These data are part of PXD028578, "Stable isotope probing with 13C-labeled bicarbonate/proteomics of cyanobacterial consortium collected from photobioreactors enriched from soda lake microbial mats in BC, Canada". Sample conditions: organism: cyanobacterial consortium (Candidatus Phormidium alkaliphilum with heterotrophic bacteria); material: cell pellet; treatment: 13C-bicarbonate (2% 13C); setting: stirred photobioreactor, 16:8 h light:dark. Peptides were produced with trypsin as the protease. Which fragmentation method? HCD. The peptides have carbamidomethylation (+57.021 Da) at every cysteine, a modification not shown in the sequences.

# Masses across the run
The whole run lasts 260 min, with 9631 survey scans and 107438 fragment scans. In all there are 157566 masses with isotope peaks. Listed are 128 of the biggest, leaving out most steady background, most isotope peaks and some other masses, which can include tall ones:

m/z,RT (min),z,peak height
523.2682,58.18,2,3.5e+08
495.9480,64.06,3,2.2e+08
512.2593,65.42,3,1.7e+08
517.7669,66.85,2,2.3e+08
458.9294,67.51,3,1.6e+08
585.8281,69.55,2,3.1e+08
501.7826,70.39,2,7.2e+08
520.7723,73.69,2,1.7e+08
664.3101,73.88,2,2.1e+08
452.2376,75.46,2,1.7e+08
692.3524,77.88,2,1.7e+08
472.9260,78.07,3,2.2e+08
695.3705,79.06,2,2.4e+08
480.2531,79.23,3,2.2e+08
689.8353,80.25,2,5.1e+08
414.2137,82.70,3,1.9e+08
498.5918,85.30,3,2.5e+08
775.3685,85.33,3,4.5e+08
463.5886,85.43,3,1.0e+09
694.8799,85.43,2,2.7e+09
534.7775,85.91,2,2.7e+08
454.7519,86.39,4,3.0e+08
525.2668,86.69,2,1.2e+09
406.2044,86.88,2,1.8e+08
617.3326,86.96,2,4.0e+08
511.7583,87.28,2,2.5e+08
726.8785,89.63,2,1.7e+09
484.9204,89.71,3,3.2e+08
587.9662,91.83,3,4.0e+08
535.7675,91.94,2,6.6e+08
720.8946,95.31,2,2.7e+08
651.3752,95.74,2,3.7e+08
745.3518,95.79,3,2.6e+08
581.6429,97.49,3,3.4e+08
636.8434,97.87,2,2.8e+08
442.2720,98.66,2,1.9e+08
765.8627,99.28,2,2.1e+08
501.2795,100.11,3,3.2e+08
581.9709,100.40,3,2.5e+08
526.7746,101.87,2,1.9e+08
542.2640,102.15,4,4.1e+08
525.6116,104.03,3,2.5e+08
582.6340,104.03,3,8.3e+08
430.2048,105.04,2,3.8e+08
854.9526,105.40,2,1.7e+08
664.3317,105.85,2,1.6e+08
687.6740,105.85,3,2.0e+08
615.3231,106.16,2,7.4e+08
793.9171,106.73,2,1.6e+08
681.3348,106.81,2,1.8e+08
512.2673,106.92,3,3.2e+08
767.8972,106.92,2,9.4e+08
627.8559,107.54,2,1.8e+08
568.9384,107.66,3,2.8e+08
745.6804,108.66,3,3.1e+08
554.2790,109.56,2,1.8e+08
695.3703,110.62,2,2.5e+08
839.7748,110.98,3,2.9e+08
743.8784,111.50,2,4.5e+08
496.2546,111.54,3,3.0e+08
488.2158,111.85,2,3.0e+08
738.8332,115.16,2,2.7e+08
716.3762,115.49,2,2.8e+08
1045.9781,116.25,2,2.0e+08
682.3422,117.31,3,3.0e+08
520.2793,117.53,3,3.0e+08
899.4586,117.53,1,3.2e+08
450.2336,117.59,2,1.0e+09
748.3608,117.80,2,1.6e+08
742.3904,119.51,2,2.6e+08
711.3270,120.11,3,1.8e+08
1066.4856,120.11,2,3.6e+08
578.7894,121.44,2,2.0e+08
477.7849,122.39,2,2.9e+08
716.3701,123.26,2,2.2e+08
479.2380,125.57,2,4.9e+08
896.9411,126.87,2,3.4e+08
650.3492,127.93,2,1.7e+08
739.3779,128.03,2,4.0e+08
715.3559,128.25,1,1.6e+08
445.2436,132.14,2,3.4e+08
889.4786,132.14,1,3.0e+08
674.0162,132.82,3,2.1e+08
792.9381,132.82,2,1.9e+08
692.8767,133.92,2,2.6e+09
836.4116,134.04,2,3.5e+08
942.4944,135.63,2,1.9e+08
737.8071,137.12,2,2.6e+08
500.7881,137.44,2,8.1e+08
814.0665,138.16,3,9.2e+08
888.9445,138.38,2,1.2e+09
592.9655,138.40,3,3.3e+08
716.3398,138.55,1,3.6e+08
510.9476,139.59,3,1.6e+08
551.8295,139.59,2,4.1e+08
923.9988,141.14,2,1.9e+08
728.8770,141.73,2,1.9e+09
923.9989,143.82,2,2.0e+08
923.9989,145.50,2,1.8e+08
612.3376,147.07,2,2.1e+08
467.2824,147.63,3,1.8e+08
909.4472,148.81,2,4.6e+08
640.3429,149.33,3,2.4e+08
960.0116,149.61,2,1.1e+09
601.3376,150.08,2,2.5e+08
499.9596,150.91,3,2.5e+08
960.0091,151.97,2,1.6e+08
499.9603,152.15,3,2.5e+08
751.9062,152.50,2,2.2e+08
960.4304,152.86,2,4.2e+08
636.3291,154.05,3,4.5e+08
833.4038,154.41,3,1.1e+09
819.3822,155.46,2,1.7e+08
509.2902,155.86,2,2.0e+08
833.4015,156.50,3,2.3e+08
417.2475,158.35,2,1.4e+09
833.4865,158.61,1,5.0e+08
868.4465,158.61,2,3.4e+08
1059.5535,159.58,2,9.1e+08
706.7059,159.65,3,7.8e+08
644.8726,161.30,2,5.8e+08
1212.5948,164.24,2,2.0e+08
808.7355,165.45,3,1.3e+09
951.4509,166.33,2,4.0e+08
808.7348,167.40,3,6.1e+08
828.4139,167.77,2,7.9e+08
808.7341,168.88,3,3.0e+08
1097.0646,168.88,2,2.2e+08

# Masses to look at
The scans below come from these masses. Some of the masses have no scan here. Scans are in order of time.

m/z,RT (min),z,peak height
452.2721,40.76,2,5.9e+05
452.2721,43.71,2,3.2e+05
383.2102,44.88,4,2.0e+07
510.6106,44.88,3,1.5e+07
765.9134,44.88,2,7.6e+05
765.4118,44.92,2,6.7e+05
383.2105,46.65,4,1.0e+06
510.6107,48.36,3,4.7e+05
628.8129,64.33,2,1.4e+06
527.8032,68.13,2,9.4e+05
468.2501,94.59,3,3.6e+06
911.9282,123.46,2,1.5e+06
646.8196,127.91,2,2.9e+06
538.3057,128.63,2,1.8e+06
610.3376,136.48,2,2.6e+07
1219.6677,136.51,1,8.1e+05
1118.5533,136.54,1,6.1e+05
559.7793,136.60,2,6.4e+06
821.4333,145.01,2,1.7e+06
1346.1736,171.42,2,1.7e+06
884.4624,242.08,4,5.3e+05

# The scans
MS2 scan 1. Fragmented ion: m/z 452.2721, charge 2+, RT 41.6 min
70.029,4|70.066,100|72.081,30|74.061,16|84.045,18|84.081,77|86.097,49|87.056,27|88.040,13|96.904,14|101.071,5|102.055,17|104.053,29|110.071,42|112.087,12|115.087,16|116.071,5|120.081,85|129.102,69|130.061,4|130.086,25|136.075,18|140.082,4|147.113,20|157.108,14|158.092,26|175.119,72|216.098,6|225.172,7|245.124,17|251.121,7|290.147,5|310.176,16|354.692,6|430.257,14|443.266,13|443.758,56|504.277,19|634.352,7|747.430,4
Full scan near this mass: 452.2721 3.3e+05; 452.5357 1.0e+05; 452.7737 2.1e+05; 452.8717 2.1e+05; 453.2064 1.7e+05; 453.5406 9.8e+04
Peak assignments: 175.119: y1 +R, 634.352: y6, 747.430: y7 +I, 157.108: y1-H2O, 158.092: y1-NH3, 245.124: y2-NH3, 443.266: precursor-H2O 2+, 443.758: precursor-NH3 2+, 74.061: immonium T, 86.097: immonium L/I, 112.087: immonium R-NH3
Candidate peptides:
#1 RITGLTSR: 0.80

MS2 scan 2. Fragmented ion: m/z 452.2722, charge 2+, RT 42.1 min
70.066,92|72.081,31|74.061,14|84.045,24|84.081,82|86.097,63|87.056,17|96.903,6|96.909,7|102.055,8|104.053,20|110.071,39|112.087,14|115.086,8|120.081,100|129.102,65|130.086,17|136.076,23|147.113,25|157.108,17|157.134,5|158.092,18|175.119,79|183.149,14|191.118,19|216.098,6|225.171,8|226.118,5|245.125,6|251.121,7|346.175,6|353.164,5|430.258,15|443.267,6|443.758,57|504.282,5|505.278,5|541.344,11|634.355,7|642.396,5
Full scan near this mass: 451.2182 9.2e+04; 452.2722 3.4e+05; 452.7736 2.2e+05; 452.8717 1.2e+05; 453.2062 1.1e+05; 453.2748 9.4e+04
Peak assignments: 175.119: y1 +R, 634.355: y6, 541.344: b5, 642.396: b6 +T, 157.108: y1-H2O, 158.092: y1-NH3, 245.125: y2-NH3, 346.175: y3-NH3, 443.267: precursor-H2O 2+, 443.758: precursor-NH3 2+, 74.061: immonium T, 86.097: immonium L/I, 112.087: immonium R-NH3
Candidate peptides:
#1 RITGLTSR: 0.80

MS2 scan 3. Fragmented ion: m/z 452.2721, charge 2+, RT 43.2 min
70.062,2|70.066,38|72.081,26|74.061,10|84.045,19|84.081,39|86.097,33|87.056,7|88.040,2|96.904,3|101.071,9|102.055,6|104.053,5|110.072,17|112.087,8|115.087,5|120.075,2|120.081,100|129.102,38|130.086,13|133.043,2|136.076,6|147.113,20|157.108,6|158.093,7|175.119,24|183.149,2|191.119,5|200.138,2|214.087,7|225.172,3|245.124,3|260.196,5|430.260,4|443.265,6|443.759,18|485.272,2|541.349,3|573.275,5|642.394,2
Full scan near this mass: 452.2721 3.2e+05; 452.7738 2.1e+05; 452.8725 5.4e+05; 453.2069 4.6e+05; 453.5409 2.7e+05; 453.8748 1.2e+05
Peak assignments: 175.119: y1 +R, 541.349: b5, 642.394: b6 +T, 157.108: y1-H2O, 158.093: y1-NH3, 245.124: y2-NH3, 443.265: precursor-H2O 2+, 443.759: precursor-NH3 2+, 74.061: immonium T, 86.097: immonium L/I, 112.087: immonium R-NH3
Candidate peptides:
#1 RITGLTSR: 0.70

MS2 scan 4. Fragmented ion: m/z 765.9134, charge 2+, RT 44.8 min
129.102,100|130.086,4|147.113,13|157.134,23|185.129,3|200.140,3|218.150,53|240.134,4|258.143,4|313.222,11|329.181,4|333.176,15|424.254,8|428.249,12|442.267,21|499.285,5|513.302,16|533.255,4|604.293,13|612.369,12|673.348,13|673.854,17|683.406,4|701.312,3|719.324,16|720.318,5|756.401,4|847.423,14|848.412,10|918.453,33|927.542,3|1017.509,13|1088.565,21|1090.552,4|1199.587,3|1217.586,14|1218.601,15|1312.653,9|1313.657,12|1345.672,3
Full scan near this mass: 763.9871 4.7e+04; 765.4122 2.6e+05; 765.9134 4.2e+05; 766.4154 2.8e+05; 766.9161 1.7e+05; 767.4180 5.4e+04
Peak assignments: 147.113: y1 +K, 218.150: y2 +A, 333.176: y3 +D, 533.255: y5 +AE, 604.293: y6 +A, 719.324: y7 +D, 847.423: y8 +K, 918.453: y9 +A, 1017.509: y10 +V, 1088.565: y11 +A, 1217.586: y12 +E, 1345.672: y13 +K, 673.348: y13 2+, 185.129: b2 +AI, 313.222: b3 +K, 442.267: b4 +E, 513.302: b5 +A, 612.369: b6 +V, 683.406: b7 +A, 499.285: b10 2+ +KDA, 1312.653: b13 +AED, 129.102: y1-H2O, 130.086: y1-NH3, 200.140: y2-H2O, 701.312: y7-H2O, 1199.587: y12-H2O, 424.254: b4-H2O, 157.134: a2, 756.401: precursor-H2O 2+, 240.134: KE-H2O internal, 258.143: KE internal, 329.181: KEA internal, 428.249: KEAV internal, 673.854: y13 2+ M+1, 1313.657: b13 M+1
Candidate peptides:
#1 AIKEAVAKDAAEDAK as its M+1 isotope: 0.99

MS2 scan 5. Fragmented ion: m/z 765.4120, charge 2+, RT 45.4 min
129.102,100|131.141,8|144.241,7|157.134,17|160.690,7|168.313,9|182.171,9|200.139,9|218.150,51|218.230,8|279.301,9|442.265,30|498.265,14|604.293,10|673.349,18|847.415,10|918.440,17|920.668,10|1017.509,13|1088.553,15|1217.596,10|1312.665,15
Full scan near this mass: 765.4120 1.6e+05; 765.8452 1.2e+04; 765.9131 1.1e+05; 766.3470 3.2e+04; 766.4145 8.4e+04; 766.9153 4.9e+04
Peak assignments: 218.150: y2 +AK, 604.293: y6, 847.415: y8 +KD, 918.440: y9 +A, 1017.509: y10 +V, 1088.553: y11 +A, 1217.596: y12 +E, 673.349: y13 2+ +K, 442.265: b4, 1312.665: b13, 129.102: y1-H2O, 200.139: y2-H2O, 157.134: a2
Candidate peptides:
#1 AIKEAVAKDAAEDAK: 0.99

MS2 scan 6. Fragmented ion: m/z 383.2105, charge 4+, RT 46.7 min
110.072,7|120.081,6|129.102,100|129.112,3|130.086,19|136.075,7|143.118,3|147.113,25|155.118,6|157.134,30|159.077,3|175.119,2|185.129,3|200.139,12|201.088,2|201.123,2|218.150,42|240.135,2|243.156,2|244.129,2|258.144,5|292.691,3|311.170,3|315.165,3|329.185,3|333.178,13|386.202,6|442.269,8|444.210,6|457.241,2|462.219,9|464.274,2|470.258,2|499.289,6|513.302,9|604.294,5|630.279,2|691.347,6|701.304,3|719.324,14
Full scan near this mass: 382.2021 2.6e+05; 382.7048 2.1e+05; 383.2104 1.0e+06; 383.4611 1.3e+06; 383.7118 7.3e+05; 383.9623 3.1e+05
The same neutral mass as scan 5, in a different charge state. Recurring here: that scan's b4, y2 and y6.
Peak assignments: 147.113: y1 +K, 218.150: y2 +A, 333.178: y3 +D, 462.219: y4 +E, 604.294: y6 +AA, 719.324: y7 +D, 185.129: b2 +AI, 442.269: b4 +KE, 513.302: b5 +A, 499.289: b10 2+, 129.102: y1-H2O, 130.086: y1-NH3, 200.139: y2-H2O, 201.123: y2-NH3, 315.165: y3-H2O, 444.210: y4-H2O, 701.304: y7-H2O, 157.134: a2, 201.088: EA internal, 240.135: KE-H2O internal, 244.129: KD internal, 258.144: KE internal, 311.170: KEA-H2O internal, 329.185: KEA internal, 386.202: AKDA internal
Candidate peptides:
#1 AIKEAVAKDAAEDAK: 0.99

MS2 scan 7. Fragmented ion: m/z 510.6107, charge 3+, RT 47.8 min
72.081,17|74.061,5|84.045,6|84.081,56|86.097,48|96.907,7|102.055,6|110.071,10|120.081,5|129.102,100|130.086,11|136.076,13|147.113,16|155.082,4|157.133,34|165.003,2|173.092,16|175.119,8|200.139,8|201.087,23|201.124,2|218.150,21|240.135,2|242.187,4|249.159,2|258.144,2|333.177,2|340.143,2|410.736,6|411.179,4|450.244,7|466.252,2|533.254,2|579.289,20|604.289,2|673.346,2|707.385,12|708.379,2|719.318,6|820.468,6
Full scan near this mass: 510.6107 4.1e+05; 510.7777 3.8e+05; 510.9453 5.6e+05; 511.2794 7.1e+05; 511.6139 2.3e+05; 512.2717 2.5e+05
The same neutral mass as scan 5, at another charge, but 2 min later. Recurring here: scan 5's y2, y6 and y13 2+.
Peak assignments: 147.113: y1 +K, 74.061: y1 2+, 218.150: y2 +A, 333.177: y3 +D, 533.254: y5 +AE, 604.289: y6 +A, 719.318: y7 +D, 673.346: y13 2+, 129.102: y1-H2O, 130.086: y1-NH3, 200.139: y2-H2O, 201.124: y2-NH3, 157.133: a2, 72.081: immonium V, 84.045: immonium E-H2O, 84.081: immonium K-NH3, 86.097: immonium L/I, 102.055: immonium E
Candidate peptides:
#1 AIKEAVAKDAAEDAK: 0.99

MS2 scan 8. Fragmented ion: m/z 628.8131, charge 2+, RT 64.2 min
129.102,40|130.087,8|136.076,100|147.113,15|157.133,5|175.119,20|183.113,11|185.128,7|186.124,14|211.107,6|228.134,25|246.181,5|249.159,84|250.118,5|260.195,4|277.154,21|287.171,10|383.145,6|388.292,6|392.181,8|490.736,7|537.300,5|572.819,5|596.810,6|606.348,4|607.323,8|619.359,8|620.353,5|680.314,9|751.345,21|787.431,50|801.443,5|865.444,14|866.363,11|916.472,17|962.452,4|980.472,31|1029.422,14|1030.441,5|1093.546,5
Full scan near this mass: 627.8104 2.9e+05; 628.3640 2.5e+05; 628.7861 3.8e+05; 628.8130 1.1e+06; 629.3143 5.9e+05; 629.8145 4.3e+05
Peak assignments: 147.113: y1 +K, 260.195: y2 +L, 388.292: y3 +K, 865.444: y8, 980.472: y9 +D, 490.736: y9 2+, 1093.546: y10 +L, 277.154: b2 +YL, 392.181: b3 +D, 129.102: y1-H2O, 130.087: y1-NH3, 801.443: y8-CH4SO, 916.472: y9-CH4SO, 962.452: y9-H2O, 249.159: a2, 596.810: precursor-CH4SO 2+, 136.076: immonium Y
Candidate peptides:
#1 YLDGSAM(+15.99)DKLK: 0.99

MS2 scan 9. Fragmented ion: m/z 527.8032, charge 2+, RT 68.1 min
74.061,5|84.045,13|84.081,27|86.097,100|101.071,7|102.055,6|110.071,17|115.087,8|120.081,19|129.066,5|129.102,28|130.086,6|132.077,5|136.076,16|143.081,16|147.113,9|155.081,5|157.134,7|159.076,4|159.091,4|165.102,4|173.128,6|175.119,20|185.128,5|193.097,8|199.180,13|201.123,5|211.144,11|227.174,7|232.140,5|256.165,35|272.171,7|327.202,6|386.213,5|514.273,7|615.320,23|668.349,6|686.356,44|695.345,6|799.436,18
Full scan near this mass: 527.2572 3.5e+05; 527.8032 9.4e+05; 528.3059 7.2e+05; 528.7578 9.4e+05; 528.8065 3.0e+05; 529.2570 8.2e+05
Peak assignments: 175.119: y1 +R, 272.171: y2 +P, 386.213: y3 +N, 514.273: y4 +Q, 615.320: y5 +T, 686.356: y6 +A, 799.436: y7 +L, 143.081: b2 +AA, 256.165: b3 +L, 668.349: y6-H2O, 115.087: a2, 157.134: AL-CO internal, 185.128: AL internal, 199.180: LL-CO internal, 227.174: LL internal, 74.061: immonium T, 84.045: immonium Q-NH3, 86.097: immonium L/I, 101.071: immonium Q
Candidate peptides:
#1 AALLATQNPR: 0.99

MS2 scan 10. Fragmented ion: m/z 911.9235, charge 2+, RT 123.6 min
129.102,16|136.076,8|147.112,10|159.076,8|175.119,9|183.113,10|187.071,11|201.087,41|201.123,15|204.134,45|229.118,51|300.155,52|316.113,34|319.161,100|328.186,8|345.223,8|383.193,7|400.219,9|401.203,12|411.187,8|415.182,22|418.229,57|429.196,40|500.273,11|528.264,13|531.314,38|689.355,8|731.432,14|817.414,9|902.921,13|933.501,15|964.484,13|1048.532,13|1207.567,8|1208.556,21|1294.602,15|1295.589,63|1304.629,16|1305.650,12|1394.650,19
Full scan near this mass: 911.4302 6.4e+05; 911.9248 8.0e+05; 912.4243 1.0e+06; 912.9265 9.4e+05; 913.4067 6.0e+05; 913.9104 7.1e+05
Peak assignments: 175.119: y1 +R, 345.223: y3 +AV, 689.355: y7, 817.414: y8 +Q, 964.484: y9 +F, 1207.567: y11 +GW, 1304.629: y12 +P, 902.921: precursor-H2O 2+
Candidate peptides:
#1 QTSDSPGWFQGTADAVR: 0.90

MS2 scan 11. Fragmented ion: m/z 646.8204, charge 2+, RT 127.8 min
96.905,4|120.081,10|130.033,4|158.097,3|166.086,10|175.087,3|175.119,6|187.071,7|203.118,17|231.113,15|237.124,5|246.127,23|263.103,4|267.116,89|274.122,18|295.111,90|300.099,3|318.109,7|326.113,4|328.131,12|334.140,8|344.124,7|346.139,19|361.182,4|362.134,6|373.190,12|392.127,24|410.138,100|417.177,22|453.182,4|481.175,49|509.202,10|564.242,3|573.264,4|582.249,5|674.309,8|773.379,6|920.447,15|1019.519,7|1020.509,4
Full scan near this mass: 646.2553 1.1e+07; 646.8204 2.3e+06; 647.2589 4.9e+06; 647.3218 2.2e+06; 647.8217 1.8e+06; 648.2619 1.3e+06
Peak assignments: 175.119: y1 +R, 361.182: y3 +AD, 573.264: y5 +PD, 674.309: y6 +T, 773.379: y7 +V, 920.447: y8 +F, 1019.519: y9 +V, 274.122: b2 +CL, 373.190: b3 +V, 246.127: a2, 120.081: immonium F
Candidate peptides:
#1 CLVFVTPDADR: 0.99

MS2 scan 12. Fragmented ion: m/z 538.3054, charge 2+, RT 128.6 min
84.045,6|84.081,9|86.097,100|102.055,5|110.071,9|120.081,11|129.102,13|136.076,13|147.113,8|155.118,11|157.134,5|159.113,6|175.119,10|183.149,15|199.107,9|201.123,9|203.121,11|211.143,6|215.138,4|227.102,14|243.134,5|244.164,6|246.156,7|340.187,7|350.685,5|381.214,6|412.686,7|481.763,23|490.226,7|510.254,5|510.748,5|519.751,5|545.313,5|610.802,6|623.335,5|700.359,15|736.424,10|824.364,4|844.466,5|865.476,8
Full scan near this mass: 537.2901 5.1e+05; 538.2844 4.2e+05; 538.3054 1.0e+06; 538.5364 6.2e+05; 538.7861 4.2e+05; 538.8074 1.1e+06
Peak assignments: 147.113: y1 +K, 381.214: y3 +YA, 510.254: y4 +E, 623.335: y5 +I, 736.424: y6 +L, 865.476: y7 +E, 481.763: y8 2+ +P, 211.143: b2 +LP, 340.187: b3 +E, 129.102: y1-H2O, 201.123: y2-NH3, 183.149: a2, 199.107: PE-CO internal, 215.138: EL-CO internal, 227.102: PE internal, 243.134: EL internal, 84.045: immonium E-H2O, 84.081: immonium K-NH3, 86.097: immonium L/I, 102.055: immonium E, 136.076: immonium Y
Candidate peptides:
#1 LPELIEYAK: 0.99

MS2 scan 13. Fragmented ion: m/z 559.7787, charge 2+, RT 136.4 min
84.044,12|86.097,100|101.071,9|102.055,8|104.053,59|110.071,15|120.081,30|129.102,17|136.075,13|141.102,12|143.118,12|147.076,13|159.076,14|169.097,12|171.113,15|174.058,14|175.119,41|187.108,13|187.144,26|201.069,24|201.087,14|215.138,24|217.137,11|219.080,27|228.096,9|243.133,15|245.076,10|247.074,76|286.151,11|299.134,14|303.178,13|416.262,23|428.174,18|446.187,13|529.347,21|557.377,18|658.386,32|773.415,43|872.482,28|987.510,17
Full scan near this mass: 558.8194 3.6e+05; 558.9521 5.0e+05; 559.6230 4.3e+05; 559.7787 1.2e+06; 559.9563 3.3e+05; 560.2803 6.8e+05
Peak assignments: 175.119: y1 +R, 303.178: y2 +Q, 416.262: y3 +L, 529.347: y4 +L, 658.386: y5 +E, 773.415: y6 +D, 872.482: y7 +V, 987.510: y8 +D, 247.074: b2 +MD, 286.151: y2-NH3, 219.080: a2, 215.138: EL-CO internal, 243.133: EL internal, 245.076: DE internal, 84.044: immonium E-H2O, 86.097: immonium L/I, 101.071: immonium Q, 102.055: immonium E, 104.053: immonium M
Candidate peptides:
#1 MDVDELLQR: 0.99

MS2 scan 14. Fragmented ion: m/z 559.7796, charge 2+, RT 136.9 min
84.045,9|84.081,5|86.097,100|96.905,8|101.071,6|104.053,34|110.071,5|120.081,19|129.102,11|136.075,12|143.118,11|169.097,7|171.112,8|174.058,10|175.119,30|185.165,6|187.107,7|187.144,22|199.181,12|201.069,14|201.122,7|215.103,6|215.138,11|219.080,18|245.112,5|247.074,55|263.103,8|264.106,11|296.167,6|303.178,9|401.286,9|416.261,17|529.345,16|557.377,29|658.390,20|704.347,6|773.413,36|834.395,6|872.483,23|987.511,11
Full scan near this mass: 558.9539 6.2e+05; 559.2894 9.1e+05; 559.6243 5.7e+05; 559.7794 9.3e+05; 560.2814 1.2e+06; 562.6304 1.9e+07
The same precursor as scan 13. Recurring here: that scan's y1, y2, y3, y4, y5, y6, y7 and y8.
Peak assignments: 175.119: y1 +R, 303.178: y2 +Q, 416.261: y3 +L, 529.345: y4 +L, 658.390: y5 +E, 773.413: y6 +D, 872.483: y7 +V, 987.511: y8 +D, 247.074: b2 +MD, 219.080: a2, 187.107: DV-CO internal, 215.103: DV internal, 84.045: immonium E-H2O, 86.097: immonium L/I, 101.071: immonium Q, 104.053: immonium M
Candidate peptides:
#1 MDVDELLQR: 0.99

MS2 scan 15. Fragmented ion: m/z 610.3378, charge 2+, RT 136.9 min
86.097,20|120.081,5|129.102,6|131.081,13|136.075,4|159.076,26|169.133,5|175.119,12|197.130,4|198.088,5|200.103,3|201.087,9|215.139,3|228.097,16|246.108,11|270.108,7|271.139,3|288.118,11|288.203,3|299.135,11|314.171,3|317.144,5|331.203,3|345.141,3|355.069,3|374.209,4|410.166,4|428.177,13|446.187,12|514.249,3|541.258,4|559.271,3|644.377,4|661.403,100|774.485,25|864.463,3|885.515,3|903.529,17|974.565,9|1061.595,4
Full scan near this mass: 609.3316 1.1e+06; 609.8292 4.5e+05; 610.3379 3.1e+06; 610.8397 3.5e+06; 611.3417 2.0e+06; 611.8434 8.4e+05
Peak assignments: 175.119: y1 +R, 288.203: y2 +L, 661.403: y5 +PYL, 331.203: y5 2+, 774.485: y6 +I, 903.529: y7 +E, 974.565: y8 +A, 1061.595: y9 +S, 159.076: b2 +TG, 246.108: b3 +S, 317.144: b4 +A, 446.187: b5 +E, 559.271: b6 +I, 644.377: y5-NH3, 885.515: y7-H2O, 228.097: b3-H2O, 299.135: b4-H2O, 428.177: b5-H2O, 541.258: b6-H2O, 131.081: a2, 201.087: AE internal, 270.108: SAE-H2O internal, 288.118: SAE internal, 314.171: AEI internal, 345.141: GSAE internal, 374.209: IPY internal, 86.097: immonium L/I, 136.075: immonium Y
Candidate peptides:
#1 TGSAEIPYLLR: 0.99

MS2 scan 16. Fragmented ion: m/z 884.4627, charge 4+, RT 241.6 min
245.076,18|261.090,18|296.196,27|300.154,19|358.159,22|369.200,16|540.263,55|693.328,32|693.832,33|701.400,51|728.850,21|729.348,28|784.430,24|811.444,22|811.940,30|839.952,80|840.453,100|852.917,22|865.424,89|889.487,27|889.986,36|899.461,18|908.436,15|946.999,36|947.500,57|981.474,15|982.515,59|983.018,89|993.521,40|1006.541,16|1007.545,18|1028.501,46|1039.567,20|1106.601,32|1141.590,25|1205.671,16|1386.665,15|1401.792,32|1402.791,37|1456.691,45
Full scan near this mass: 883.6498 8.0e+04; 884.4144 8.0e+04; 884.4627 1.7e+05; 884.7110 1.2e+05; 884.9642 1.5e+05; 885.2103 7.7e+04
Peak assignments: 369.200: y3 +HGR, 540.263: y5 +GN, 865.424: y8 +PLD, 993.521: y9 +K, 1106.601: y10 +I, 1205.671: y11 +V, 1401.792: y13 +PV, 701.400: y13 2+, 811.444: y15 2+ +GY, 839.952: y16 2+ +G, 889.487: y17 2+ +V, 946.999: y18 2+ +D, 982.515: y19 2+ +A, 784.430: b7, 899.461: b8 +D, 1028.501: b9 +E, 1141.590: b10 +L, 693.328: b12 2+ +ED, 1456.691: b13 +A, 728.850: b13 2+, 245.076: DE internal, 296.196: PVV internal, 300.154: DAI internal, 358.159: LDE internal, 693.832: b12 2+ M+1, 729.348: b13 2+ M+1, 811.940: y15 2+ M+1, 840.453: y16 2+ M+1, 889.986: y17 2+ M+1, 947.500: y18 2+ M+1, 983.018: y19 2+ M+1, 1402.791: y13 M+1
Candidate peptides:
#1 GTVIHYLDELEDAIADVGGYPVVIKPLDGNHGR as its M+2 isotope: 0.99

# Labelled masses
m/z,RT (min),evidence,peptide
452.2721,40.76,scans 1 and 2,RITGLTSR (uncertain)
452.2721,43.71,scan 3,RITGLTSR (uncertain)
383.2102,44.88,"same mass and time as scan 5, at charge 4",AIKEAVAKDAAEDAK
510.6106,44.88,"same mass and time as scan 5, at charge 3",AIKEAVAKDAAEDAK
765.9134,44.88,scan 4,AIKEAVAKDAAEDAK as its M+1 isotope
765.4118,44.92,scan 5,AIKEAVAKDAAEDAK
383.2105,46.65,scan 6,AIKEAVAKDAAEDAK
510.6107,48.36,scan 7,AIKEAVAKDAAEDAK
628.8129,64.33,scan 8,YLDGSAM(+15.99)DKLK
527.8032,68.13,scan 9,AALLATQNPR
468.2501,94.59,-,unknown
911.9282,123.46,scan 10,QTSDSPGWFQGTADAVR
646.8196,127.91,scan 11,CLVFVTPDADR
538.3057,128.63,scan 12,LPELIEYAK
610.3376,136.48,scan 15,TGSAEIPYLLR
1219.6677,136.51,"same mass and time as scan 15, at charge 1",TGSAEIPYLLR
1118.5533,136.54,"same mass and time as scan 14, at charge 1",MDVDELLQR
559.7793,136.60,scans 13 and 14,MDVDELLQR
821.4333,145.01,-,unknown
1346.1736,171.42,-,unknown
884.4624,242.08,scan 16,GTVIHYLDELEDAIADVGGYPVVIKPLDGNHGR as its M+2 isotope